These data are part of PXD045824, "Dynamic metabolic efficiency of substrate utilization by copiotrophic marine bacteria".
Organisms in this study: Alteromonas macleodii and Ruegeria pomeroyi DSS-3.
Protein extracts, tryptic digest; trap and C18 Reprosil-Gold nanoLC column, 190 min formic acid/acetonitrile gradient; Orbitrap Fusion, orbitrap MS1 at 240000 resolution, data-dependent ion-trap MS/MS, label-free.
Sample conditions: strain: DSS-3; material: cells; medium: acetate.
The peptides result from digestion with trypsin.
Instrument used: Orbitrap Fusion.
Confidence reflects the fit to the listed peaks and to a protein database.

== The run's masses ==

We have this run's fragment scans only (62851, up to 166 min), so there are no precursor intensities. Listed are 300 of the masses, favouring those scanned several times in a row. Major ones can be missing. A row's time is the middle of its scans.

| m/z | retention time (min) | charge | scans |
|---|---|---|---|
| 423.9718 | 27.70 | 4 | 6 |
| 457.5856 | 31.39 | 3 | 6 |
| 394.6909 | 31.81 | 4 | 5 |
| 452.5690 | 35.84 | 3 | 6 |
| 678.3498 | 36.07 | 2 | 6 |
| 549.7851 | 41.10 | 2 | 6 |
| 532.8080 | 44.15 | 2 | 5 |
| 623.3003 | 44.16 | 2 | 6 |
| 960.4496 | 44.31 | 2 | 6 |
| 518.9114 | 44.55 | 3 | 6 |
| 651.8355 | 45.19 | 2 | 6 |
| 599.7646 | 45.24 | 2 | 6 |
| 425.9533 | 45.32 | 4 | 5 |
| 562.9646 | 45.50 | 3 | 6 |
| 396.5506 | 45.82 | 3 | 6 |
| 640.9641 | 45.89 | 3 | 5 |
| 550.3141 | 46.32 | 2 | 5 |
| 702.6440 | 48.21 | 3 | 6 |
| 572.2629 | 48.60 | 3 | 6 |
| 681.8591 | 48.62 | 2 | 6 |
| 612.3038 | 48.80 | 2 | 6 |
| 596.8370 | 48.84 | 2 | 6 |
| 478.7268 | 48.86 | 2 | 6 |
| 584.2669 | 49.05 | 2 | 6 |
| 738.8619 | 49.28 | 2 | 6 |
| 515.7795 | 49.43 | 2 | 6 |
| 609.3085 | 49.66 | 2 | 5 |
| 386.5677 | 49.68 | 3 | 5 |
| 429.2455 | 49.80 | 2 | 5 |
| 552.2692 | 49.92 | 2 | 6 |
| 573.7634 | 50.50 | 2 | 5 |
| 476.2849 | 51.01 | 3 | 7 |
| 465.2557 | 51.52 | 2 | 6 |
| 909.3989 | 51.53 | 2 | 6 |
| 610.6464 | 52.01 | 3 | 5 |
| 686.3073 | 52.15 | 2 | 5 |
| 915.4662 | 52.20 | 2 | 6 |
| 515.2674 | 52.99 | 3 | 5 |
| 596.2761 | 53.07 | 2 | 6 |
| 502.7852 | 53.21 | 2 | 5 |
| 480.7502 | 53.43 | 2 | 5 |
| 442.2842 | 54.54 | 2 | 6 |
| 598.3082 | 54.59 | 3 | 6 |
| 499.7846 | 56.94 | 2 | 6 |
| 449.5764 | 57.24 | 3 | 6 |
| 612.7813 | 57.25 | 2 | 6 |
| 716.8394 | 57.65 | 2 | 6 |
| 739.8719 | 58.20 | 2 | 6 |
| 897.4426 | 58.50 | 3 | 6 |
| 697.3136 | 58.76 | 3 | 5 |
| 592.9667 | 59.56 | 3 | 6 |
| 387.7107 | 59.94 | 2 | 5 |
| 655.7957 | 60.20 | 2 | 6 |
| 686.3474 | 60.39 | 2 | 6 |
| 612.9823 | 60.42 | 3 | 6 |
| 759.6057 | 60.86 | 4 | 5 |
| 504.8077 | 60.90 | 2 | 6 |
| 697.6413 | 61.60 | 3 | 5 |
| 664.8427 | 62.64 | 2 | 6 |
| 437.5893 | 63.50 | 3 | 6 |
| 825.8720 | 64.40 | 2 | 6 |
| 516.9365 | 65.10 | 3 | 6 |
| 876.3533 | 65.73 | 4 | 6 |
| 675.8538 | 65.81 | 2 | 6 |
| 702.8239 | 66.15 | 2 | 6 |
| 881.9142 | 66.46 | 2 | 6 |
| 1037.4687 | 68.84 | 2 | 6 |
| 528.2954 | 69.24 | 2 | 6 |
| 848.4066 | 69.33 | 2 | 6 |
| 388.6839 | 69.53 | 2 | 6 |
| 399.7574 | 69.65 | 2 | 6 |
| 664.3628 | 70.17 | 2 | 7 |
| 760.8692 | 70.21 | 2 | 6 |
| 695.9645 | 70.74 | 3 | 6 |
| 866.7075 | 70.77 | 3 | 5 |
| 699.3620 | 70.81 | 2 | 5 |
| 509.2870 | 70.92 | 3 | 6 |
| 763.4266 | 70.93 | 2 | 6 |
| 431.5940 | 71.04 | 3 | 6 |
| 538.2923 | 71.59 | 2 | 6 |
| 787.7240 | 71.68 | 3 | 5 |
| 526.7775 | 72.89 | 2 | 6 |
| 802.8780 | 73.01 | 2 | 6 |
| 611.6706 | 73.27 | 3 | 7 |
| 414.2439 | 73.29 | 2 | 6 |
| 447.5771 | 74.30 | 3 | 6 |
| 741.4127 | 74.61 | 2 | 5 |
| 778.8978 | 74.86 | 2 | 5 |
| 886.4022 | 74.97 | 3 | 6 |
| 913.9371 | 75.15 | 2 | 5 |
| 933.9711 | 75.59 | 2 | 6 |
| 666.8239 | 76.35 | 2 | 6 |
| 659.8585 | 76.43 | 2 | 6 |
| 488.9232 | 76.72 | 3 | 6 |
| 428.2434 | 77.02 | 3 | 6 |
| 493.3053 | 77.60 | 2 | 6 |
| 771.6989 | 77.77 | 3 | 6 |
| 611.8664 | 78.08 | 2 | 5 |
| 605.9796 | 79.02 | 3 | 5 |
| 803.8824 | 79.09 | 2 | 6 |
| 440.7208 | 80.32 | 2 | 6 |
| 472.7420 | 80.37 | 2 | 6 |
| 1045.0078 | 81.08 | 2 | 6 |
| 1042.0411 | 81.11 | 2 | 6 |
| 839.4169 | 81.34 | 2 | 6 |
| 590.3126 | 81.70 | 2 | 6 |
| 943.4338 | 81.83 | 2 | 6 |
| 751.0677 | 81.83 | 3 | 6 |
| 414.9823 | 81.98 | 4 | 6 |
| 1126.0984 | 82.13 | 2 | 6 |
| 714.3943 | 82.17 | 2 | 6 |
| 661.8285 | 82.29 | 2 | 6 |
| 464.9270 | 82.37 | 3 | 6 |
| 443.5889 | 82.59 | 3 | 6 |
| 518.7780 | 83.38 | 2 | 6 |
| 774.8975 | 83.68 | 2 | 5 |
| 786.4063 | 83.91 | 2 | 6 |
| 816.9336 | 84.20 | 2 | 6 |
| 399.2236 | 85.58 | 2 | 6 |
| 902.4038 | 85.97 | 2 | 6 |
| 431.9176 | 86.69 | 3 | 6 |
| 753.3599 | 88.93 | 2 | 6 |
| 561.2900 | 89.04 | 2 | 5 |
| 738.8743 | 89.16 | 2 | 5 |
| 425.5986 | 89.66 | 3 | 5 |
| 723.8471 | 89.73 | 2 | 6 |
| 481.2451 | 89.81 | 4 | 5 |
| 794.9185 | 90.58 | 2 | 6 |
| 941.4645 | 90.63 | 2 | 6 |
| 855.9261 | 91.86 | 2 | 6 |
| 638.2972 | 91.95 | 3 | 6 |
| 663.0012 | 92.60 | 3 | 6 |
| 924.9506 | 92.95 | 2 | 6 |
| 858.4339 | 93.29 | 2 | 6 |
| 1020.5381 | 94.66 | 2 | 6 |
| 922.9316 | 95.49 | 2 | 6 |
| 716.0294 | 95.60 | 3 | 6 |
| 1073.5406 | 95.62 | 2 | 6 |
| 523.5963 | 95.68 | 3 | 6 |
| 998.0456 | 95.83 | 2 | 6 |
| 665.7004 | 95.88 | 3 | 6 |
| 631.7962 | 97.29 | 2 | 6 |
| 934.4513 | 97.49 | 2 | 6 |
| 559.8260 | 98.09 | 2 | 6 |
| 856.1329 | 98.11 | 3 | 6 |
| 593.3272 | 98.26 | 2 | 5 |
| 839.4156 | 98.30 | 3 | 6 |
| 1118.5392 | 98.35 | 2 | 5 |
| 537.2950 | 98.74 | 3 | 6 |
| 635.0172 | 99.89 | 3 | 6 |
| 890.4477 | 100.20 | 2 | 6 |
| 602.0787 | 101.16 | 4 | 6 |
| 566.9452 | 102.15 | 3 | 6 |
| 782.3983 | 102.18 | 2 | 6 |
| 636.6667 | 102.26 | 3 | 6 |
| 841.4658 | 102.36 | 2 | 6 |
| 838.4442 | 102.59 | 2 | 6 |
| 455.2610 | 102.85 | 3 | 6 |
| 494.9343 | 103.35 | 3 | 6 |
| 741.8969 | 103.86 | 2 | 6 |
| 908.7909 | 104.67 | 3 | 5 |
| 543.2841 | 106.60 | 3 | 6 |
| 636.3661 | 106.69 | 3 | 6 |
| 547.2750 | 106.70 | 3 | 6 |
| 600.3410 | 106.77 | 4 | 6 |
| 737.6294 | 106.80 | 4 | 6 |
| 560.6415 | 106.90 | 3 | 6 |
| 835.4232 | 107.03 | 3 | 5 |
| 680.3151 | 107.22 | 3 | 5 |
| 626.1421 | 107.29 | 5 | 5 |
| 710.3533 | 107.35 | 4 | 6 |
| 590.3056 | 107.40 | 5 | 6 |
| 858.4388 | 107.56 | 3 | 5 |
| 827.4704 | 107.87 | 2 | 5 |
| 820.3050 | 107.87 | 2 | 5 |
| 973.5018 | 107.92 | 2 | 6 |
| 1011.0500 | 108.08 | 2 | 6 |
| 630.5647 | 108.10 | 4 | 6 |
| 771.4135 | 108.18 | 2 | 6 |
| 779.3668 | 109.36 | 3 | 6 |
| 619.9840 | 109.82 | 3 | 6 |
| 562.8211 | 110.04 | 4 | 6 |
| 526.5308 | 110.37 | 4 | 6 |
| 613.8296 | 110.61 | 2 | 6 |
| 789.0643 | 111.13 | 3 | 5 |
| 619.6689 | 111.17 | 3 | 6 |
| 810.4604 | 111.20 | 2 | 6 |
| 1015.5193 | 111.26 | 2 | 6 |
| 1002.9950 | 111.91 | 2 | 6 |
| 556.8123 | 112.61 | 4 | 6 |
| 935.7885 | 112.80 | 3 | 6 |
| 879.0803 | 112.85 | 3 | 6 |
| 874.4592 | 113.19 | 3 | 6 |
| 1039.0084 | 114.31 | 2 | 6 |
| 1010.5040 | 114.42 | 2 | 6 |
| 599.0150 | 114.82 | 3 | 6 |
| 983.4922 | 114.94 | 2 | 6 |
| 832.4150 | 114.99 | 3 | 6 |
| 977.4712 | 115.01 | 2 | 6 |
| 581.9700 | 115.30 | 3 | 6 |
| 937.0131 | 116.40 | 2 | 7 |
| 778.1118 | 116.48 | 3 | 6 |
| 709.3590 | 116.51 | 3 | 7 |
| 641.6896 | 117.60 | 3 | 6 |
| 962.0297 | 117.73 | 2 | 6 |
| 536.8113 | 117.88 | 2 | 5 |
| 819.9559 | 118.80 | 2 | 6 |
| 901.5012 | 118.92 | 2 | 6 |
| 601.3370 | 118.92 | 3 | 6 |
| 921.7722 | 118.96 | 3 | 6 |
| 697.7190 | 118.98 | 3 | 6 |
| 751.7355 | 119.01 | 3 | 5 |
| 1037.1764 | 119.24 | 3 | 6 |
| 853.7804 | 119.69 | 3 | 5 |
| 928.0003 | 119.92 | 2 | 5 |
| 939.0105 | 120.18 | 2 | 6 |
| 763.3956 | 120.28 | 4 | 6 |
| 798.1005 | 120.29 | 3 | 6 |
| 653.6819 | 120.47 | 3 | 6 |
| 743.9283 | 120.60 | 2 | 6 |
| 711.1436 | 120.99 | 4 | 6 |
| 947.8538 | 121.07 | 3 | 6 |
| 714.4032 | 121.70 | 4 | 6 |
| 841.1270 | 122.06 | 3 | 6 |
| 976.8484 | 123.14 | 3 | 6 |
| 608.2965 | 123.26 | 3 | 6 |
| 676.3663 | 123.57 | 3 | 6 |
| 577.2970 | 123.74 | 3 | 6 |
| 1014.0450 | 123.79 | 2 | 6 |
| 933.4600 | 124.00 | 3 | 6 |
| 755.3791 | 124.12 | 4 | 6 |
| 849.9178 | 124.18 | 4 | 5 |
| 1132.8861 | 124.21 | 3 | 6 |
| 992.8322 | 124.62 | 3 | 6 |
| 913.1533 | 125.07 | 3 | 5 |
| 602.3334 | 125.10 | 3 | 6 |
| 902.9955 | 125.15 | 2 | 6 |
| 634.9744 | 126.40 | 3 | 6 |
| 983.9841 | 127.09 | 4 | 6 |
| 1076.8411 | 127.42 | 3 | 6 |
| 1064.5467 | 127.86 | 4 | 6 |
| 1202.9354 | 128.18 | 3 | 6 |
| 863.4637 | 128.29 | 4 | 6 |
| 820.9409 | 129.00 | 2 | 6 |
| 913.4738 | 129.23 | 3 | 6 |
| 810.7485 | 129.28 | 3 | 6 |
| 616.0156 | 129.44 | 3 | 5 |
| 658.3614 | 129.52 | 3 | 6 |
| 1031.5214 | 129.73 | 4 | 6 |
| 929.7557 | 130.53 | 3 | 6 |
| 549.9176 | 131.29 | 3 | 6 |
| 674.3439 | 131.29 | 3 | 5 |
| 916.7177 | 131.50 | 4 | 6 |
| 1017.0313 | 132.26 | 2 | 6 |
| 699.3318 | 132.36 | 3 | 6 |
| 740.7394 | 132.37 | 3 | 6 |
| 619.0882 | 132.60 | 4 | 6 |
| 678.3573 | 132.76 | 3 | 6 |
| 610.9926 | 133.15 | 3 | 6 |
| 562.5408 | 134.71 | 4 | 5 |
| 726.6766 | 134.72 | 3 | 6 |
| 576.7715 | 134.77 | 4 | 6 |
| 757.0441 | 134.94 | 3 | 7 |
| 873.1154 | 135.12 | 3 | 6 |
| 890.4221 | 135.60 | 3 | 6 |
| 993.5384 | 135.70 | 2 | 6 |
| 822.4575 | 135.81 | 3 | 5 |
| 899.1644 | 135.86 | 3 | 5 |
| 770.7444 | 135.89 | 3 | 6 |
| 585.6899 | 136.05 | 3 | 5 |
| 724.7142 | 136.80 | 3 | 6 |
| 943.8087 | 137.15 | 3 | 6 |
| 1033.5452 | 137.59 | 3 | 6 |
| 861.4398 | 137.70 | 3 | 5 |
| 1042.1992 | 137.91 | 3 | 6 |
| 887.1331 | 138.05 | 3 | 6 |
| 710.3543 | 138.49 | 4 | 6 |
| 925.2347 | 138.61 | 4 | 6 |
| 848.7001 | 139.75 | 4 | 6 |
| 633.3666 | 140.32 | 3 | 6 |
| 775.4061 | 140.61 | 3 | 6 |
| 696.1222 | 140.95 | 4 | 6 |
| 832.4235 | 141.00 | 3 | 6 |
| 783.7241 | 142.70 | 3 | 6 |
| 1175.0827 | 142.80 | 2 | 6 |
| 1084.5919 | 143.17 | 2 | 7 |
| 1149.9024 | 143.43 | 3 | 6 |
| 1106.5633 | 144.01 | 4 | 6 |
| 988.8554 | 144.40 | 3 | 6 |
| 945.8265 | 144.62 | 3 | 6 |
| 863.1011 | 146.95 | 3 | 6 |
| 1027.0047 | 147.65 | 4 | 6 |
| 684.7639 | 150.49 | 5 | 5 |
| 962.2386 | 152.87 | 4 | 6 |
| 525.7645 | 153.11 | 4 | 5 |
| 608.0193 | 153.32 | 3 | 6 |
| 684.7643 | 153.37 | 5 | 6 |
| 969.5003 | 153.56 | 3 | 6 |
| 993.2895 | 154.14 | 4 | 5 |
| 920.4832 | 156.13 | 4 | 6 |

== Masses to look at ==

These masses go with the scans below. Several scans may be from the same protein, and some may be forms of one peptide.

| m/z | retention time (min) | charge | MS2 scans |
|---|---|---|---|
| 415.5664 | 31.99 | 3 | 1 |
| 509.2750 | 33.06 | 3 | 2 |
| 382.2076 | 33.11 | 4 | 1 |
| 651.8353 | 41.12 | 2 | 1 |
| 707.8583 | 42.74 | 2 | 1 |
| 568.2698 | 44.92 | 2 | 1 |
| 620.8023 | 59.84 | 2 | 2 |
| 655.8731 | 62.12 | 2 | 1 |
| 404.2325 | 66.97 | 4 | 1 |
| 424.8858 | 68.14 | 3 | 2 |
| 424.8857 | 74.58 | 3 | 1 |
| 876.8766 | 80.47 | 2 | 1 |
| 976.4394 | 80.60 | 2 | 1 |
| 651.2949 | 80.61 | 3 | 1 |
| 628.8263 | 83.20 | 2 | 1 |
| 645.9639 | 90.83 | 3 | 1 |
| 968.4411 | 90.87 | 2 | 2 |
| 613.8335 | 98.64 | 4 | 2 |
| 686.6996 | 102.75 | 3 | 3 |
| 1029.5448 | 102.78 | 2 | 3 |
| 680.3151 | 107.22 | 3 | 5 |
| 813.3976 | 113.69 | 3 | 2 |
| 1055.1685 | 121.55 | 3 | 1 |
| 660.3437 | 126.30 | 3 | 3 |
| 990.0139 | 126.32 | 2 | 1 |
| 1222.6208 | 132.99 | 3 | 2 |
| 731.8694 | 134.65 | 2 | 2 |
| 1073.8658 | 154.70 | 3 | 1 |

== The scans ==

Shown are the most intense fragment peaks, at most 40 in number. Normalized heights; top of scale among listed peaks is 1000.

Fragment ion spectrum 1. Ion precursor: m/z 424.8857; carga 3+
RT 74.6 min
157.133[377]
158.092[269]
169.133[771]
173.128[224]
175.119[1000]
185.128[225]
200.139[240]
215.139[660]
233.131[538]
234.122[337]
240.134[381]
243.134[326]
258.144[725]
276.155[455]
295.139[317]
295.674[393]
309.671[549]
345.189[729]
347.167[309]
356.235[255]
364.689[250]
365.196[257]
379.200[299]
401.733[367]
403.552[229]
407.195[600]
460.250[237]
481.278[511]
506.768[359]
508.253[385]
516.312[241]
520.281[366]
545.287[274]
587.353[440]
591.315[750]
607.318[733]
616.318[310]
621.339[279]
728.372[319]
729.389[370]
Identified fragments:
276.155 → y2
407.195 → y3
520.281 → y4
591.315 → y5
728.372 → y6
364.689 → y6²⁺
506.768 → y9²⁺
258.144 → y2-H2O
481.278 → b5-CH4SO
233.131 → a2
403.552 → p-CH4SO³⁺
365.196 → int NLH
Hits: {"M(ox)LGNLHALMEK": 0.99}
Source protein: Taurine--pyruvate aminotransferase (tpa, Q5LVM7)

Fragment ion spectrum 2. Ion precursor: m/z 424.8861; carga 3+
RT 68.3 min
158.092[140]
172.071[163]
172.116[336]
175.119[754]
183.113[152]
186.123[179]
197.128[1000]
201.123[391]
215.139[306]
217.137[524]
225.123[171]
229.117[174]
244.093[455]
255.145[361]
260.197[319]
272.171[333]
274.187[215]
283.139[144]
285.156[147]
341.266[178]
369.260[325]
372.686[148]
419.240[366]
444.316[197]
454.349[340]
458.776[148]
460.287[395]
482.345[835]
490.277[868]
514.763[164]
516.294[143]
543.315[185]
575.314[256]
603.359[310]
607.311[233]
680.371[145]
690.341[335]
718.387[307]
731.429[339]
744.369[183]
Identified fragments:
607.311 → y5
744.369 → y6
372.686 → y6²⁺
514.763 → y9²⁺
543.315 → y5-CH4SO
680.371 → y6-CH4SO
217.137 → a2
Hits: {"MLGNLHALM(ox)EK": 0.90}
Source protein: Taurine--pyruvate aminotransferase (tpa, Q5LVM7)
Probable second peptide in the scan: GADLAFPR, 2+, precursor 423.73. Ions: y1 175.119, b3 244.093, y2 272.171, y3 419.240, y4 490.277, y5 603.359, y6 718.387

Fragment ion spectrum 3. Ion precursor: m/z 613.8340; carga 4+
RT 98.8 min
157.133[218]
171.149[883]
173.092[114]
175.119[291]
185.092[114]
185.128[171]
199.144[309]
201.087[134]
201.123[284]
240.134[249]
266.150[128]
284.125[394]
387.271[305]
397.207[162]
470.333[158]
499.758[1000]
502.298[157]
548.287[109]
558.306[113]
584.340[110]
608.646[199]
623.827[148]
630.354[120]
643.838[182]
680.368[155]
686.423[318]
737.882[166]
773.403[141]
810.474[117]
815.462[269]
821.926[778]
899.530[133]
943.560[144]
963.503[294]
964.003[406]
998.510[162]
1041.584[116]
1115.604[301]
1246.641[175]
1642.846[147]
Identified fragments:
175.119 → y1
387.271 → y3
502.298 → y4
686.423 → y6
815.462 → y7
943.560 → y8
1115.604 → y10
558.306 → y10²⁺
1246.641 → y11
623.827 → y11²⁺
680.368 → y12²⁺
737.882 → y13²⁺
773.403 → y14²⁺
1642.846 → y15
821.926 → y15²⁺
548.287 → y15³⁺
963.503 → y18²⁺
199.144 → b2
810.474 → b8
171.149 → a2
157.133 → int AL-CO
173.092 → int AE-CO
185.092 → int PS
185.128 → int AL
201.087 → int AE
284.125 → int PAD
397.207 → int PADL
964.003 → y18²⁺ M+1
Hits: {"VVAEKPSVPADLMGDKEALDLVR": 0.99}
Source protein: DNA-binding protein, putative (SPO2959, Q5LP89)

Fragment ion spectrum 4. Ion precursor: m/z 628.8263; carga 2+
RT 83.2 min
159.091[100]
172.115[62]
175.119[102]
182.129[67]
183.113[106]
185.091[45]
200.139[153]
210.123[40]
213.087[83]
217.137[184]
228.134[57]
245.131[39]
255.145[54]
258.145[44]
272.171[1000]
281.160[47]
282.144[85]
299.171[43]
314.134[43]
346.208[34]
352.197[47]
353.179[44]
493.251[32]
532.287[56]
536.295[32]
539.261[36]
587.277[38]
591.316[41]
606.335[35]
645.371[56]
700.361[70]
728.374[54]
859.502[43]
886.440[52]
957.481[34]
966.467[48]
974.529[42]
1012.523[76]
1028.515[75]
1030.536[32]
Identified fragments:
175.119 → y1
272.171 → y2
587.277 → y5
700.361 → y6
886.440 → y7
957.481 → y8
1028.515 → y9
228.134 → b2
299.171 → b3
255.145 → y2-NH3
210.123 → b2-H2O
281.160 → b3-H2O
282.144 → b3-NH3
352.197 → b4-H2O
353.179 → b4-NH3
539.261 → b5-NH3
966.467 → b9-H2O
200.139 → a2
185.091 → int DP-CO
213.087 → int DP
159.091 → Imm-W
Hits: {"QVAAWLEADPR selected as M+1": 0.90}
Source protein: O-acetylhomoserine aminocarboxypropyltransferase (SPO1431, Q5LTI3)

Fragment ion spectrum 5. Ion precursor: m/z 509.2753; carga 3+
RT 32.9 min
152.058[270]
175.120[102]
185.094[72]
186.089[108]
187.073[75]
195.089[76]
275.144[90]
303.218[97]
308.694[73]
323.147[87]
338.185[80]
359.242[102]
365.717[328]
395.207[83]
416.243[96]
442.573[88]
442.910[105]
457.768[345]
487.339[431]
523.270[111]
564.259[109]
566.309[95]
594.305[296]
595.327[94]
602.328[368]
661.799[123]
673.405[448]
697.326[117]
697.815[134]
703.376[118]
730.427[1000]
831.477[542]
Identified fragments:
303.218 → y2
487.339 → y4
308.694 → y5²⁺
673.405 → y6
730.427 → y7
365.717 → y7²⁺
831.477 → y8
416.243 → y8²⁺
566.309 → y11²⁺
442.573 → y13³⁺
338.185 → b3
395.207 → b4
523.270 → b5
594.305 → b6
186.089 → int GQ
187.073 → int GE
195.089 → int HG
323.147 → int HGQ
442.910 → y13³⁺ M+1
Hits: {"LSHGQATTGGEALRK": 0.99}
Source protein: ABC transporter, permease protein, HisMQ family (SPO1305, Q5LTV7)

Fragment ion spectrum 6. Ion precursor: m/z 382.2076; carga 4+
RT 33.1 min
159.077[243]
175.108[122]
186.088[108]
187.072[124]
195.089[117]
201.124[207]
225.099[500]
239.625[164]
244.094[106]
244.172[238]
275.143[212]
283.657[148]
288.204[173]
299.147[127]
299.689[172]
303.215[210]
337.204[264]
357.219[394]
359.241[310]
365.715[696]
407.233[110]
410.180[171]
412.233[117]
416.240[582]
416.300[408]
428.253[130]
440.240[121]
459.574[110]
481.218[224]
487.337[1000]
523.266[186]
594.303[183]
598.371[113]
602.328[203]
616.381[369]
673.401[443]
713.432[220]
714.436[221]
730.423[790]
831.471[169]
The same neutral mass as scan 5, in a different charge state and at about the same time. Shared peaks include that scan's b6, y2, y4, y6, y7, y7²⁺, y8 and y8²⁺.
Identified fragments:
303.215 → y2
416.300 → y3
487.337 → y4
244.172 → y4²⁺
616.381 → y5
673.401 → y6
337.204 → y6²⁺
730.423 → y7
365.715 → y7²⁺
831.471 → y8
416.240 → y8²⁺
201.124 → b2
523.266 → b5
594.303 → b6
598.371 → y5-H2O
299.689 → y5-H2O²⁺
407.233 → y8-H2O²⁺
159.077 → int TG
186.088 → int GQ
187.072 → int GE
195.089 → int HG
225.099 → int SH
244.094 → int GGE
410.180 → int SHGQ
Hits: {"LSHGQATTGGEALRK": 0.99}
Source protein: ABC transporter, permease protein, HisMQ family (SPO1305, Q5LTV7)

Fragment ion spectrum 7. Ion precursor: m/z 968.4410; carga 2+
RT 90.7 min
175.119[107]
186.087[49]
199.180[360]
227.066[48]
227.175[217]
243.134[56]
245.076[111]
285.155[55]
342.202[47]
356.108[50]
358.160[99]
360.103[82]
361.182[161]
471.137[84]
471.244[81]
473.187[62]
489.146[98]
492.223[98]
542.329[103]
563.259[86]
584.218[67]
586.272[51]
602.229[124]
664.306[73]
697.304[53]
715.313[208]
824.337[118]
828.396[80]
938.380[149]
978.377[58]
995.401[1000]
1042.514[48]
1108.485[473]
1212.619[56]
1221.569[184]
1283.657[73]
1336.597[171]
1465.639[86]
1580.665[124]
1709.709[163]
Identified fragments:
175.119 → y1
361.182 → y3
492.223 → y4
563.259 → y5
664.306 → y6
824.337 → y7
938.380 → y8
995.401 → y9
1108.485 → y10
1221.569 → y11
1336.597 → y12
1465.639 → y13
1580.665 → y14
1709.709 → y15
227.175 → b2
471.244 → b4
715.313 → b6
828.396 → b7
978.377 → y9-NH3
697.304 → b6-H2O
199.180 → a2
227.066 → int ED-H2O
243.134 → int IE
245.076 → int ED
285.155 → int LGN
342.202 → int DLL
358.160 → int IED
360.103 → int DED
473.187 → int DEDL
489.146 → int EDED
Hits: {"IIEDEDLLGNC(cam)TAMGER": 0.99}
Source protein: Taurine--pyruvate aminotransferase (tpa, Q5LVM7)

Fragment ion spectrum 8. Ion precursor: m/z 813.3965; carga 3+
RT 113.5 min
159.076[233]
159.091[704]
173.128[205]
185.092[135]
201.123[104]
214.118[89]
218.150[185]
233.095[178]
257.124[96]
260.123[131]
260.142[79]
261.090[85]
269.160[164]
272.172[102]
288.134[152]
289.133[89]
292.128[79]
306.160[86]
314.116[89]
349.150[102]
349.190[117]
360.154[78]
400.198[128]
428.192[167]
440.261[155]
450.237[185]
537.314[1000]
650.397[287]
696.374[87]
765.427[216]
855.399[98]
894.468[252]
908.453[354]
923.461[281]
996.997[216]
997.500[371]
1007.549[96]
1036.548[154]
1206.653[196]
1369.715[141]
Identified fragments:
218.150 → y2
349.190 → y3
450.237 → y4
696.374 → y6
908.453 → y8
1036.548 → y9
1206.653 → y11
1369.715 → y12
923.461 → y16²⁺
996.997 → y17²⁺
159.076 → b2
260.123 → b3
201.123 → y2-NH3
428.192 → b4-H2O
233.095 → int TM
257.124 → int QQ
288.134 → int TW
292.128 → int YQ
349.150 → int GYQ
360.154 → int PDF
159.091 → Imm-W
997.500 → y17²⁺ M+1
Hits: {"TGTWFGYQQYGIKPDFVTMAK": 0.99}
Source protein: Taurine--pyruvate aminotransferase (tpa, Q5LVM7)
Probable second peptide in the scan: EMAADNKILGQFNLEDIPPAPR, 3+, precursor 813.75. Ions: b2 261.090, y2 272.172, y4 440.261, y5 537.314, y6 650.397, y7 765.427, y8 894.468, y9 1007.549

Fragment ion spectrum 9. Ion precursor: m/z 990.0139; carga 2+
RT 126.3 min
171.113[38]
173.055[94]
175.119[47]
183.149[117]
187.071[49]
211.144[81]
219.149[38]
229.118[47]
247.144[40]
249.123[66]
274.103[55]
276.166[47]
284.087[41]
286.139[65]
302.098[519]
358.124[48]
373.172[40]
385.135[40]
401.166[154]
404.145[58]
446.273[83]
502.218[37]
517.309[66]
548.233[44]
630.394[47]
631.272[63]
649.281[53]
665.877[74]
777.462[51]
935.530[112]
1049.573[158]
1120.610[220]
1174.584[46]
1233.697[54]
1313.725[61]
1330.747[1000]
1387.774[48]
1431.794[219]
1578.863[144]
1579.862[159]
Identified fragments:
175.119 → y1
276.166 → y2
446.273 → y4
517.309 → y5
630.394 → y6
777.462 → y7
935.530 → y9
1049.573 → y10
1120.610 → y11
1233.697 → y12
1330.747 → y13
665.877 → y13²⁺
1431.794 → y14
1578.863 → y15
173.055 → b2
302.098 → b3
401.166 → b4
548.233 → b5
649.281 → b6
1313.725 → y13-NH3
284.087 → b3-H2O
631.272 → b6-H2O
274.103 → a3
373.172 → a4
171.113 → int GI
183.149 → int PI-CO
187.071 → int GE
211.144 → int PI
219.149 → int VF-CO
229.118 → int EV
247.144 → int VF
249.123 → int FT
286.139 → int GEV
1579.862 → y15 M+1
Hits: {"DGEVFTPIANGTFLAGITR": 0.99}
Source protein: Probable branched-chain-amino-acid aminotransferase (SPO0388, Q5LXH5)

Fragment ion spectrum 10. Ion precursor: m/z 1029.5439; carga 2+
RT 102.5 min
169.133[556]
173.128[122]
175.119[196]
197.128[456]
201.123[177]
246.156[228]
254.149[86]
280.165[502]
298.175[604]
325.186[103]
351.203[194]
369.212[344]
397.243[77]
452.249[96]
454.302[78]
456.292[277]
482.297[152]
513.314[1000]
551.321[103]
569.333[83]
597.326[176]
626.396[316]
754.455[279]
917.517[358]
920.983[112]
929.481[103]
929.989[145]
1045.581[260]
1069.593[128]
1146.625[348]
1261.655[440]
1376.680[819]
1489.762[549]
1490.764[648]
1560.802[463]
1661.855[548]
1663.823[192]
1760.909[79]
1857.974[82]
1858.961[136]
Identified fragments:
175.119 → y1
246.156 → y2
456.292 → y4
513.314 → y5
626.396 → y6
754.455 → y7
917.517 → y8
1045.581 → y9
1146.625 → y10
1261.655 → y11
1376.680 → y12
1489.762 → y13
1560.802 → y14
1661.855 → y15
1760.909 → y16
1857.974 → y17
929.481 → y17²⁺
201.123 → b2
298.175 → b3
397.243 → b4
569.333 → b6
920.983 → y17-NH3²⁺
280.165 → b3-H2O
551.321 → b6-H2O
173.128 → a2
169.133 → int PV-CO
197.128 → int PV
369.212 → int PVTA
482.297 → int PVTAL
597.326 → int PVTALD
929.989 → y17²⁺ M+1
1490.764 → y13 M+1
Hits: {"VTPVTALDDTQYQIGPIAR": 0.99}
Source protein: Probable branched-chain-amino-acid aminotransferase (SPO0388, Q5LXH5)

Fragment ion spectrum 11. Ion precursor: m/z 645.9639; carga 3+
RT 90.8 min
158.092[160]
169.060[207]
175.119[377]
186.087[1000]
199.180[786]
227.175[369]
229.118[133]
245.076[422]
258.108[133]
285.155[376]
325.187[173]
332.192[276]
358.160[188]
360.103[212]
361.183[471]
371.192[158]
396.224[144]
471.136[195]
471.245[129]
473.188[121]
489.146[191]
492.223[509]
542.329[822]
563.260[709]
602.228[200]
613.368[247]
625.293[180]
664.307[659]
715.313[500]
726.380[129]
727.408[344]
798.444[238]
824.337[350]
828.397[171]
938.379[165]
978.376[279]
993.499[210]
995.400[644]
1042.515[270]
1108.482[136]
Same neutral mass as scan 7, at another charge and at about the same time. The peaks in common include scan 7's y3, y4, y5, y6, y7, y8, y9 and y10.
Identified fragments:
175.119 → y1
361.183 → y3
492.223 → y4
563.260 → y5
664.307 → y6
824.337 → y7
938.379 → y8
995.400 → y9
1108.482 → y10
227.175 → b2
471.245 → b4
715.313 → b6
828.397 → b7
158.092 → y1-NH3
978.376 → y9-NH3
199.180 → a2
229.118 → int DL
245.076 → int ED
358.160 → int IED
360.103 → int DED
473.188 → int DEDL
489.146 → int EDED
Hits: {"IIEDEDLLGNC(cam)TAMGER": 0.99}
Source protein: Taurine--pyruvate aminotransferase (tpa, Q5LVM7)
Probable second peptide in the scan: ANVAADIAAVDEANAPINAK, 3+, precursor 646.67. Ions: b2 186.087, b3 285.155, y3 332.192, y5 542.329, y6 613.368, b8 726.380, y7 727.408, y8 798.444, y10 1042.515

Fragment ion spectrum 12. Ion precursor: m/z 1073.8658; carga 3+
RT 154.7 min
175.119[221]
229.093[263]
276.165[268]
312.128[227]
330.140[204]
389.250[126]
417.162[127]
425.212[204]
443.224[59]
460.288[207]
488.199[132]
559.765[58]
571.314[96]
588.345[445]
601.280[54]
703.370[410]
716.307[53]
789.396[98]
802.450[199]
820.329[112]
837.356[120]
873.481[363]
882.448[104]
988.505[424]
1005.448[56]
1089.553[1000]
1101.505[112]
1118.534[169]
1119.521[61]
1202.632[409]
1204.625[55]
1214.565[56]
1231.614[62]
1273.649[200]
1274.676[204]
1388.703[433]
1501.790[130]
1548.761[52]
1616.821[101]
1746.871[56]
Identified fragments:
175.119 → y1
276.165 → y2
389.250 → y3
460.288 → y4
588.345 → y5
703.370 → y6
802.450 → y7
873.481 → y8
988.505 → y9
1089.553 → y10
1202.632 → y11
1388.703 → y13
1501.790 → y14
1616.821 → y15
229.093 → b2
330.140 → b3
443.224 → b4
837.356 → b7
1005.448 → b9
1118.534 → b10
1231.614 → b11
571.314 → y5-NH3
312.128 → b3-H2O
425.212 → b4-H2O
820.329 → b7-NH3
1101.505 → b10-NH3
417.162 → int TAED
Hits: {"NNTLC(cam)FSPALIATAEDIDAITDAVDQALTR": 0.99}
Source protein: Taurine--pyruvate aminotransferase (tpa, Q5LVM7)

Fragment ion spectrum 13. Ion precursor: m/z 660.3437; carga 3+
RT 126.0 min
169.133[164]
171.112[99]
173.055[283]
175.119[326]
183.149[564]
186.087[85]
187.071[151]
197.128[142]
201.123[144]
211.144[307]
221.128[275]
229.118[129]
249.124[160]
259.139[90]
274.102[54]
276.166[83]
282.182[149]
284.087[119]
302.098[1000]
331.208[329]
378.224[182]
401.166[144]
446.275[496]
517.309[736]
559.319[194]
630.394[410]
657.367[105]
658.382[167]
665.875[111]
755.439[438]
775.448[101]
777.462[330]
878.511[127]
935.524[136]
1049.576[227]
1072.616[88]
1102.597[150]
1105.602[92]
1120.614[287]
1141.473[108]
The same neutral mass as scan 9, in a different charge state and at about the same time. Recurring here: scan 9's y4, y5, y6, y7, y9, y10, y11 and y13²⁺.
Identified fragments:
175.119 → y1
276.166 → y2
446.275 → y4
517.309 → y5
630.394 → y6
777.462 → y7
878.511 → y8
935.524 → y9
1049.576 → y10
1120.614 → y11
665.875 → y13²⁺
173.055 → b2
302.098 → b3
401.166 → b4
259.139 → y2-NH3
1102.597 → y11-H2O
657.367 → y13-NH3²⁺
284.087 → b3-H2O
274.102 → a3
171.112 → int GI
183.149 → int PI-CO
186.087 → int AN
187.071 → int GE
201.123 → int EV-CO
211.144 → int PI
221.128 → int FT-CO
229.118 → int EV
249.124 → int FT
282.182 → int PIA
Hits: {"DGEVFTPIANGTFLAGITR": 0.99}
Source protein: Probable branched-chain-amino-acid aminotransferase (SPO0388, Q5LXH5)

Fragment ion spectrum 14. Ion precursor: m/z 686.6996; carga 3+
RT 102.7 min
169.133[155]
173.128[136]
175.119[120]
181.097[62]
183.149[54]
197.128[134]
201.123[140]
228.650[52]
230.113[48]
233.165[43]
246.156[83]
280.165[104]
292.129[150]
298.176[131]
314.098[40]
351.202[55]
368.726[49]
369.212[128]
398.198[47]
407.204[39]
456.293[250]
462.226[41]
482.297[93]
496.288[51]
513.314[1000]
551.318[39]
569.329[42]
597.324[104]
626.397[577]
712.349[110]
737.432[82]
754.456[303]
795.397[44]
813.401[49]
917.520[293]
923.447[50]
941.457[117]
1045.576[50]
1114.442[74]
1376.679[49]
The same neutral mass as scan 10, in a different charge state and at about the same time. The peaks in common include that scan's y2, y4, y5, y6, y7, y8, y9 and y12.
Identified fragments:
175.119 → y1
246.156 → y2
456.293 → y4
228.650 → y4²⁺
513.314 → y5
626.397 → y6
754.456 → y7
917.520 → y8
1045.576 → y9
1376.679 → y12
201.123 → b2
298.176 → b3
569.329 → b6
496.288 → y5-NH3
737.432 → y7-NH3
280.165 → b3-H2O
551.318 → b6-H2O
173.128 → a2
169.133 → int PV-CO
197.128 → int PV
230.113 → int TQ
292.129 → int QY
369.212 → int PVTA
482.297 → int PVTAL
597.324 → int PVTALD
Hits: {"VTPVTALDDTQYQIGPIAR": 0.99}
Source protein: Probable branched-chain-amino-acid aminotransferase (SPO0388, Q5LXH5)

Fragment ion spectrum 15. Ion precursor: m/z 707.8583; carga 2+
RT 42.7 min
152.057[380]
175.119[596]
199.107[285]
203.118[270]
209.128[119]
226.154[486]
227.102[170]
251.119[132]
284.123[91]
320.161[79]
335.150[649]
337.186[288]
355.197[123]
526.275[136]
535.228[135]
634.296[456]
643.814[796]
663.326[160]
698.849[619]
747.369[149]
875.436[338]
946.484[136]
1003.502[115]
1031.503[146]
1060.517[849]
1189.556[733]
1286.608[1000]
Identified fragments:
175.119 → y1
335.150 → y2
535.228 → y4
634.296 → y5
747.369 → y6
875.436 → y7
946.484 → y8
1003.502 → y9
1060.517 → y10
1189.556 → y11
1286.608 → y12
643.814 → y12²⁺
226.154 → b2
355.197 → b3
209.128 → b2-NH3
337.186 → b3-H2O
698.849 → p-H2O²⁺
199.107 → int PE-CO
227.102 → int PE
284.123 → int PEG
Hits: {"KPEGGAQIVAEC(cam)R": 0.99}
Source protein: Thioesterase family protein (SPO1688, Q5LSS8)

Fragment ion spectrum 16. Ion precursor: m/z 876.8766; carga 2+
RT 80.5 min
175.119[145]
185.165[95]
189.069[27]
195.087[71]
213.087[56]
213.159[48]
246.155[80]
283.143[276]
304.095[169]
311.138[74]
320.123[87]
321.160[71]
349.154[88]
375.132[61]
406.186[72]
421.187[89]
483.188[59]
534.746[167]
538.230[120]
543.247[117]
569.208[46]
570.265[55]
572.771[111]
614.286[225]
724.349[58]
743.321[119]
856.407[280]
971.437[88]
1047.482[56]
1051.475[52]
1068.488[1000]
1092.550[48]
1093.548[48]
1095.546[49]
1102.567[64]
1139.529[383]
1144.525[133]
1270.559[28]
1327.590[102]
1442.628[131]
Identified fragments:
175.119 → y1
246.155 → y2
406.186 → y3
543.247 → y4
614.286 → y5
743.321 → y6
856.407 → y7
971.437 → y8
1068.488 → y9
534.746 → y9²⁺
1139.529 → y10
570.265 → y10²⁺
1270.559 → y11
1327.590 → y12
1442.628 → y13
311.138 → b2
483.188 → b4
1051.475 → y9-NH3
283.143 → a2
189.069 → int GM
213.087 → int PD
304.095 → int DGM
320.123 → int FDG
375.132 → int DGMA
Hits: {"YFDGMAPDLEAHC(cam)AR": 0.99}
Source protein: Probable branched-chain-amino-acid aminotransferase (SPO0388, Q5LXH5)

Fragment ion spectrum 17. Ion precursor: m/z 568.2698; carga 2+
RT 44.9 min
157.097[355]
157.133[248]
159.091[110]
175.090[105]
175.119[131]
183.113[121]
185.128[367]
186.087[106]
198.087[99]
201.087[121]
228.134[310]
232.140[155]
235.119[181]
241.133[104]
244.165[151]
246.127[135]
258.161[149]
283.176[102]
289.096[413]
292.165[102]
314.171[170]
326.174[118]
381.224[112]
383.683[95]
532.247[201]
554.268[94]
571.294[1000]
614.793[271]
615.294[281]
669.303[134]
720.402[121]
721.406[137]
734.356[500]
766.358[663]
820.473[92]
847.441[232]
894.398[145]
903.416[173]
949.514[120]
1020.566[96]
Identified fragments:
175.119 → y1
571.294 → y5
734.356 → y6
847.441 → y7
289.096 → b3
554.268 → y5-NH3
Hits: {"AGC(cam)LYPNNAR": 0.90}
Source protein: Probable branched-chain-amino-acid aminotransferase (SPO0388, Q5LXH5)
Probable second peptide in the scan: GVAMNPIDHPHGGGEGR, 3+, precursor 567.60. Ions: b2 157.097, b3 228.134, y2 232.140, y6 532.247, y7 669.303, y8 766.358, y9 903.416

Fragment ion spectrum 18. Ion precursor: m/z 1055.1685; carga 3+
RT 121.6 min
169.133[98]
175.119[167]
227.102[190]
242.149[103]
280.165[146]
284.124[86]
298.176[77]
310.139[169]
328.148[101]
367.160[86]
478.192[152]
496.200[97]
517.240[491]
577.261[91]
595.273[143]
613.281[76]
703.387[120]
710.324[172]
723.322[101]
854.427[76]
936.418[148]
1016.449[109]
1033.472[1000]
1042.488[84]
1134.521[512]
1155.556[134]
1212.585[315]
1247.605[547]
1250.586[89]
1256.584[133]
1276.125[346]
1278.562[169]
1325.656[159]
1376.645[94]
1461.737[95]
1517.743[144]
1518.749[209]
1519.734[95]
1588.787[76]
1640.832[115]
Identified fragments:
175.119 → y1
710.324 → y5
936.418 → y7
1033.472 → y8
517.240 → y8²⁺
1134.521 → y9
1247.605 → y10
1517.743 → y14
1588.787 → y15
1155.556 → y21²⁺
1276.125 → y24²⁺
1325.656 → y25²⁺
284.124 → b3
613.281 → b6
854.427 → b9
1278.562 → b12
1016.449 → y8-NH3
496.200 → b5-H2O
595.273 → b6-H2O
723.322 → b8-H2O
227.102 → int PE
242.149 → int GAL
280.165 → int PVT-H2O
298.176 → int PVT
310.139 → int PET-H2O
328.148 → int PET
1518.749 → y14 M+1
Hits: {"EGPETVGALC(cam)LEPVTAGGGVITPPEGYWER, carrying a sodium ion in place of a proton (+21.982 Da) at an undetermined site": 0.40, "something else": 0.60}
Source protein: Taurine--pyruvate aminotransferase (tpa, Q5LVM7), if the peptide is right

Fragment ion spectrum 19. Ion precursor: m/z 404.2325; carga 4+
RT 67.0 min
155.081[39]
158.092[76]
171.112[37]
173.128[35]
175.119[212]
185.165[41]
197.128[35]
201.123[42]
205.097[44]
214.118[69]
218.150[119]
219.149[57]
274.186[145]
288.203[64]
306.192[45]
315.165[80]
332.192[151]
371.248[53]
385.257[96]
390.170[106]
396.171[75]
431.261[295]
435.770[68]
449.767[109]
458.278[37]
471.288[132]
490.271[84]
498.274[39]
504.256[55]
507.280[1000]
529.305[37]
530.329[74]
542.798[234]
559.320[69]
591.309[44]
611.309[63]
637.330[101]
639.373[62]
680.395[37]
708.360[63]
Identified fragments:
218.150 → y2
332.192 → y3
431.261 → y4
530.329 → y5
449.767 → b7²⁺
507.280 → b8²⁺
542.798 → b9²⁺
201.123 → y2-NH3
315.165 → y3-NH3
639.373 → b5-NH3
498.274 → b8-H2O²⁺
171.112 → int AV
197.128 → int PV
214.118 → int VN
Hits: {"FRRPVLEDAVVNAK": 0.99}
Source protein: Probable branched-chain-amino-acid aminotransferase (SPO0388, Q5LXH5)

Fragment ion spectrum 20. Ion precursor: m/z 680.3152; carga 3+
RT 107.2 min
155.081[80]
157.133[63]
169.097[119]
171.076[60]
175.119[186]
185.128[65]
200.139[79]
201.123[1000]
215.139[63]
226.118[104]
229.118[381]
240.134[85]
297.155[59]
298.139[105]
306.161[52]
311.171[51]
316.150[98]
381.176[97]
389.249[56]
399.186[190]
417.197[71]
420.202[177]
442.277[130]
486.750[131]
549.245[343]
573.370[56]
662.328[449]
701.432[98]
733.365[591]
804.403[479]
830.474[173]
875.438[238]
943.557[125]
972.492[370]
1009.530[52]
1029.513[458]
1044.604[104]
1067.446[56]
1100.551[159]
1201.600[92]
Identified fragments:
175.119 → y1
306.161 → y2
420.202 → y3
549.245 → y4
662.328 → y5
733.365 → y6
804.403 → y7
875.438 → y8
972.492 → y9
486.750 → y9²⁺
1029.513 → y10
1100.551 → y11
1201.600 → y12
229.118 → b2
316.150 → b3
417.197 → b4
1067.446 → b11
298.139 → b3-H2O
399.186 → b4-H2O
201.123 → a2
155.081 → int GP
157.133 → int AL-CO
169.097 → int PA
185.128 → int AL
226.118 → int AGP
240.134 → int PAA
297.155 → int AGPA
311.171 → int PAAA
Hits: {"DISTFGGC(cam)TAGPAAALENMR": 0.99}
Source protein: Taurine--pyruvate aminotransferase (tpa, Q5LVM7)

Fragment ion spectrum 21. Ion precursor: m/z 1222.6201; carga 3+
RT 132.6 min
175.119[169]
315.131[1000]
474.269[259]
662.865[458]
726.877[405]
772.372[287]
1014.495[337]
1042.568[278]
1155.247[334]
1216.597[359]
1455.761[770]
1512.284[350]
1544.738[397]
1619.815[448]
Identified fragments: none made
Hits: unidentified

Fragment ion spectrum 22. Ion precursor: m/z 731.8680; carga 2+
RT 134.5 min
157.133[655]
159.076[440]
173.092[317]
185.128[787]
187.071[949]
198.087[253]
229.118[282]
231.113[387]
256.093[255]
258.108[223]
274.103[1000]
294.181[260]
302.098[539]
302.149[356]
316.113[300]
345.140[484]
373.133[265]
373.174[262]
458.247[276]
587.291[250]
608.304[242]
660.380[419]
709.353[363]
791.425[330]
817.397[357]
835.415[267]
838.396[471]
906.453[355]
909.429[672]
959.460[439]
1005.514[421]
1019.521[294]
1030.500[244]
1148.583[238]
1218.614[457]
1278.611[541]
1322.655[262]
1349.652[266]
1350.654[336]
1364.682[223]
Identified fragments: none made
Hits: unassigned

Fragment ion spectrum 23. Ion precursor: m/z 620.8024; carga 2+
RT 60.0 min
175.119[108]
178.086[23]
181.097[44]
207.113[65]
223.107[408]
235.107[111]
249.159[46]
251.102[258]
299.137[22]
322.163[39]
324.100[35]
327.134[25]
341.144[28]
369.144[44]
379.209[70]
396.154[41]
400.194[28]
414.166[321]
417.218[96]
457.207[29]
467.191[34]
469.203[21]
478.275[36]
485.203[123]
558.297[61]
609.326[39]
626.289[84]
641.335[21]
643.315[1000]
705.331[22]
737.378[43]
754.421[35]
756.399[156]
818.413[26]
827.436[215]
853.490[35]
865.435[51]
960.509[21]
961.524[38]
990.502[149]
Identified fragments:
175.119 → y1
417.218 → y3
643.315 → y5
322.163 → y5²⁺
756.399 → y6
827.436 → y7
990.502 → y8
251.102 → b2
414.166 → b3
485.203 → b4
400.194 → y3-NH3
626.289 → y5-NH3
396.154 → b3-H2O
467.191 → b4-H2O
223.107 → a2
457.207 → a4
207.113 → int YA-CO
235.107 → int YA
299.137 → int YY-CO
327.134 → int YY
341.144 → int PEN
469.203 → int PENQ
Hits: {"SYYAIPENQR": 0.99}
Source protein: DNA-binding protein, putative (SPO2959, Q5LP89)

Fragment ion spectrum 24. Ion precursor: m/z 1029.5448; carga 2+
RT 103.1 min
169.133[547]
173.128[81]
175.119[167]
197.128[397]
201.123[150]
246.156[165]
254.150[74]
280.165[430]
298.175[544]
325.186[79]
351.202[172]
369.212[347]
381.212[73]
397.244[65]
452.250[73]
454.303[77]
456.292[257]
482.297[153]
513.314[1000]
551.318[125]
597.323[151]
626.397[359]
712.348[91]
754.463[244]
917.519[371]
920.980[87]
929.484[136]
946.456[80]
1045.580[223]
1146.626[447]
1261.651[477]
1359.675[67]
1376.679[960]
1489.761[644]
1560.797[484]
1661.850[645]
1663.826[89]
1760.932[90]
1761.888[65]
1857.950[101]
Same precursor as scan 10. Recurring here: that scan's y9, y10, y11, y12, y13, y14, y15 and y17²⁺.
Identified fragments:
175.119 → y1
246.156 → y2
456.292 → y4
513.314 → y5
626.397 → y6
754.463 → y7
917.519 → y8
1045.580 → y9
1146.626 → y10
1261.651 → y11
1376.679 → y12
1489.761 → y13
1560.797 → y14
1661.850 → y15
929.484 → y17²⁺
201.123 → b2
298.175 → b3
397.244 → b4
920.980 → y17-NH3²⁺
280.165 → b3-H2O
551.318 → b6-H2O
173.128 → a2
169.133 → int PV-CO
197.128 → int PV
369.212 → int PVTA
482.297 → int PVTAL
597.323 → int PVTALD
Hits: {"VTPVTALDDTQYQIGPIAR": 0.99}
Source protein: Probable branched-chain-amino-acid aminotransferase (SPO0388, Q5LXH5)

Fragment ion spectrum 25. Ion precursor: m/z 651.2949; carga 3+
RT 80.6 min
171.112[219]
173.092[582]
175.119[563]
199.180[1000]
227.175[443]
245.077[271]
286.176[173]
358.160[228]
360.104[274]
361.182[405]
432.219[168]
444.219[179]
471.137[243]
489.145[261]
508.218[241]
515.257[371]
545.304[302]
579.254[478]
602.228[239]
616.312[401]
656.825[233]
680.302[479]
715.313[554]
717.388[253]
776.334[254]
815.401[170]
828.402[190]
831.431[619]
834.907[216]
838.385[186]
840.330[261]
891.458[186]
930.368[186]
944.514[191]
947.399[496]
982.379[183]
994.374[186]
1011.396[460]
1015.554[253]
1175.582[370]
Against scan 11, this peptide measures about 15.99 Da heavier. The peaks in common include that scan's b2, b6, b7, y1 and y3. Moved by the same mass: scan 11's y4 to 508.218, y5 to 579.254, y6 to 680.302, y7 to 840.330, y9 to 1011.396.
Identified fragments:
175.119 → y1
361.182 → y3
508.218 → y4
579.254 → y5
680.302 → y6
840.330 → y7
1011.396 → y9
227.175 → b2
715.313 → b6
828.402 → b7
444.219 → y4-CH4SO
515.257 → y5-CH4SO
776.334 → y7-CH4SO
947.399 → y9-CH4SO
994.374 → y9-NH3
199.180 → a2
171.112 → int LG
245.077 → int ED
358.160 → int IED
360.104 → int DED
489.145 → int EDED
Hits: {"IIEDEDLLGNC(cam)TAM(ox)GER": 0.99}
Source protein: Taurine--pyruvate aminotransferase (tpa, Q5LVM7)
Probable second peptide in the scan: TAILDQHC(cam)AINTALQER, 3+, precursor 652.00. Ions: b2 173.092, b3 286.176, y3 432.219, y4 545.304, y6 717.388, y7 831.431, y8 944.514, y9 1015.554, y10 1175.582

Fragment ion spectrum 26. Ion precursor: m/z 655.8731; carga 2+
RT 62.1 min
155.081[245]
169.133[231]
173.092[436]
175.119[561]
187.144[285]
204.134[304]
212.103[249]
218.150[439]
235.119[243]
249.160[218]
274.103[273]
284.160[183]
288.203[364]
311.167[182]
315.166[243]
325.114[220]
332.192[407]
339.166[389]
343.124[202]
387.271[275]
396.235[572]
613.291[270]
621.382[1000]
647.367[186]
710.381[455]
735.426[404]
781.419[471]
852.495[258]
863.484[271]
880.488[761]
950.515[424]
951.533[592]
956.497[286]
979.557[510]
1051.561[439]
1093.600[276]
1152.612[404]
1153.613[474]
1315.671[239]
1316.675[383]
Identified fragments:
218.150 → y2
332.192 → y3
710.381 → b6
781.419 → b7
880.488 → b8
979.557 → b9
1093.600 → b10
315.166 → y3-NH3
852.495 → a8
647.367 → p-NH3²⁺
Hits: {"RPVLEDAVVNAK": 0.90}
Source protein: Probable branched-chain-amino-acid aminotransferase (SPO0388, Q5LXH5)
Probable second peptide in the scan: ATGDSTLYTTSQNPHVIR, 3+, precursor 654.33. Ions: b2 173.092, y1 175.119, y2 288.203, y3 387.271, y5 621.382, y6 735.426, y7 863.484, y8 950.515, y9 1051.561, y10 1152.612, y11 1315.671

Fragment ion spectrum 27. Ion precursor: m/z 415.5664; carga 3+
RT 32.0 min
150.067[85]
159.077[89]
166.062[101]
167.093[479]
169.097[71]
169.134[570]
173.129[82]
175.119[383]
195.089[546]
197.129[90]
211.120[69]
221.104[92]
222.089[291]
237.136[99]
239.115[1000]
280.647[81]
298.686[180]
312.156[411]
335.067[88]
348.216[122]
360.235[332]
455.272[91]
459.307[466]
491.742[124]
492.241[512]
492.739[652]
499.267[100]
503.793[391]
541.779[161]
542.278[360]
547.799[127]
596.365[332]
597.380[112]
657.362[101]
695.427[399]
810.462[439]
Identified fragments:
175.119 → y1
360.235 → y3
459.307 → y4
596.365 → y5
298.686 → y5²⁺
695.427 → y6
348.216 → y6²⁺
810.462 → y7
455.272 → y8²⁺
503.793 → y9²⁺
239.115 → b2
221.104 → b2-H2O
211.120 → a2
169.134 → int PV-CO
197.129 → int PV
237.136 → int VH
312.156 → int PVD
Hits: {"THPVDVHVGKR": 0.99}
Source protein: DNA-binding protein, putative (SPO2959, Q5LP89)

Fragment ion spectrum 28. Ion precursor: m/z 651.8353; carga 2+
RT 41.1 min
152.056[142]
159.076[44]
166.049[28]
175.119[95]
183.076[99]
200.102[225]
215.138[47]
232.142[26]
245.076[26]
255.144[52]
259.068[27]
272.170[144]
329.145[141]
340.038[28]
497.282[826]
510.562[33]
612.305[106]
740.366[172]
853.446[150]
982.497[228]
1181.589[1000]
Identified fragments:
175.119 → y1
272.170 → y2
329.145 → b3
740.366 → b7
255.144 → y2-NH3
Hits: {"(ac)-QTGTGPRYQPR": 0.50, "something else": 0.50}
Source protein: Uncharacterized protein (SPO1854, Q5LSB4), if the peptide is right

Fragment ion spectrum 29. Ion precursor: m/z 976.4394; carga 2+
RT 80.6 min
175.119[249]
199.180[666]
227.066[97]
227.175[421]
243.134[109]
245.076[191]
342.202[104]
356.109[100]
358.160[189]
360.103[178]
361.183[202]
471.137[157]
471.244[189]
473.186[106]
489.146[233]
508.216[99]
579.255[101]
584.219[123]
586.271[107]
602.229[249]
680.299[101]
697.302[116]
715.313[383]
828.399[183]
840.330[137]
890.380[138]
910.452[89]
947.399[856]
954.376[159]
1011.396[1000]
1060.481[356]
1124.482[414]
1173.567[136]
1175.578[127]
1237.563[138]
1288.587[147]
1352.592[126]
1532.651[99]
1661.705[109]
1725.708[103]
Same neutral mass as scan 25, at another charge and at about the same time. Shared peaks include that scan's b7, y1, y3, y4, y5, y6, y7 and y9.
Identified fragments:
175.119 → y1
361.183 → y3
508.216 → y4
579.255 → y5
680.299 → y6
840.330 → y7
954.376 → y8
1011.396 → y9
1124.482 → y10
1237.563 → y11
1352.592 → y12
1725.708 → y15
227.175 → b2
471.244 → b4
715.313 → b6
828.399 → b7
890.380 → y8-CH4SO
947.399 → y9-CH4SO
1060.481 → y10-CH4SO
1173.567 → y11-CH4SO
1288.587 → y12-CH4SO
1661.705 → y15-CH4SO
697.302 → b6-H2O
199.180 → a2
227.066 → int ED-H2O
243.134 → int IE
245.076 → int ED
342.202 → int DLL
358.160 → int IED
360.103 → int DED
473.186 → int DEDL
489.146 → int EDED
Hits: {"IIEDEDLLGNC(cam)TAM(ox)GER": 0.99}
Source protein: Taurine--pyruvate aminotransferase (tpa, Q5LVM7)

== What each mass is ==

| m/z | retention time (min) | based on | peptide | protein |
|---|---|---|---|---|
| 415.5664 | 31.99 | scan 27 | THPVDVHVGKR | DNA-binding protein, putative (Q5LP89) |
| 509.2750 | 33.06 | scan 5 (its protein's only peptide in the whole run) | LSHGQATTGGEALRK | ABC transporter, permease protein, HisMQ family (Q5LTV7) (rests on one peptide) |
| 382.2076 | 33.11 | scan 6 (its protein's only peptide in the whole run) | LSHGQATTGGEALRK | ABC transporter, permease protein, HisMQ family (Q5LTV7) (rests on one peptide) |
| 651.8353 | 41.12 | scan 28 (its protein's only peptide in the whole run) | (ac)-QTGTGPRYQPR (only a guess) | Uncharacterized protein (Q5LSB4), if the peptide is right (rests on one peptide) |
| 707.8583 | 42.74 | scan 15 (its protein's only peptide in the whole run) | KPEGGAQIVAEC(cam)R | Thioesterase family protein (Q5LSS8) (rests on one peptide) |
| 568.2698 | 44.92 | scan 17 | AGC(cam)LYPNNAR | Probable branched-chain-amino-acid aminotransferase (Q5LXH5) |
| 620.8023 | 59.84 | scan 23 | SYYAIPENQR | DNA-binding protein, putative (Q5LP89) |
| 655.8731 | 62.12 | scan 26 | RPVLEDAVVNAK | Probable branched-chain-amino-acid aminotransferase (Q5LXH5) |
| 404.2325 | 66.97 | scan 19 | FRRPVLEDAVVNAK | Probable branched-chain-amino-acid aminotransferase (Q5LXH5) |
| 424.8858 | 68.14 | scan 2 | MLGNLHALM(ox)EK | tpa |
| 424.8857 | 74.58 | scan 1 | M(ox)LGNLHALMEK | tpa |
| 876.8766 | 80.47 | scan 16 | YFDGMAPDLEAHC(cam)AR | Probable branched-chain-amino-acid aminotransferase (Q5LXH5) |
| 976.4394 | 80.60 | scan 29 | IIEDEDLLGNC(cam)TAM(ox)GER | tpa |
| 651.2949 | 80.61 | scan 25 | IIEDEDLLGNC(cam)TAM(ox)GER | tpa |
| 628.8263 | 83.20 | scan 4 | QVAAWLEADPR selected as M+1 | O-acetylhomoserine aminocarboxypropyltransferase (Q5LTI3) |
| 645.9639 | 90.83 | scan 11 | IIEDEDLLGNC(cam)TAMGER | tpa |
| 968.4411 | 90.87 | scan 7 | IIEDEDLLGNC(cam)TAMGER | tpa |
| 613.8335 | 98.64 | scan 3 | VVAEKPSVPADLMGDKEALDLVR | DNA-binding protein, putative (Q5LP89) |
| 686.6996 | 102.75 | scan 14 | VTPVTALDDTQYQIGPIAR | Probable branched-chain-amino-acid aminotransferase (Q5LXH5) |
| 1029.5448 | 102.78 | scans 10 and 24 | VTPVTALDDTQYQIGPIAR | Probable branched-chain-amino-acid aminotransferase (Q5LXH5) |
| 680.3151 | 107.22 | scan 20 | DISTFGGC(cam)TAGPAAALENMR | tpa |
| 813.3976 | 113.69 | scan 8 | TGTWFGYQQYGIKPDFVTMAK | tpa |
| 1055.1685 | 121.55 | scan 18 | EGPETVGALC(cam)LEPVTAGGGVITPPEGYWER and a sodium ion in place of a proton (+21.982 Da), position not fixed by the fragments (only a guess) | tpa, if the peptide is right |
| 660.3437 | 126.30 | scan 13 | DGEVFTPIANGTFLAGITR | Probable branched-chain-amino-acid aminotransferase (Q5LXH5) |
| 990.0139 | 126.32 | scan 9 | DGEVFTPIANGTFLAGITR | Probable branched-chain-amino-acid aminotransferase (Q5LXH5) |
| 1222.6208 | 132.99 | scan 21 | no label | - |
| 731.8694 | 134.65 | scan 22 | no label | - |
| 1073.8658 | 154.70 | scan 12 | NNTLC(cam)FSPALIATAEDIDAITDAVDQALTR | tpa |

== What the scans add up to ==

- Scans 1, 2, 7, 8, 11, 12, 20, 25 and 29: 5 peptides of Taurine--pyruvate aminotransferase (tpa, Q5LVM7). These scans cover residues 273-293, 328-375 and 433-462 of its 465 residues. Scan 18 may belong here too.
- Scans 3, 23 and 27: 3 peptides of DNA-binding protein, putative (SPO2959, Q5LP89). These scans cover residues 2-12 and 77-109 of its 123 residues.
- Scans 9, 10, 13, 14, 16, 17, 19, 24 and 26: 6 peptides of Probable branched-chain-amino-acid aminotransferase (SPO0388, Q5LXH5). These scans cover residues 42-56, 140-163, 198-216 and 255-273 of its 287 residues.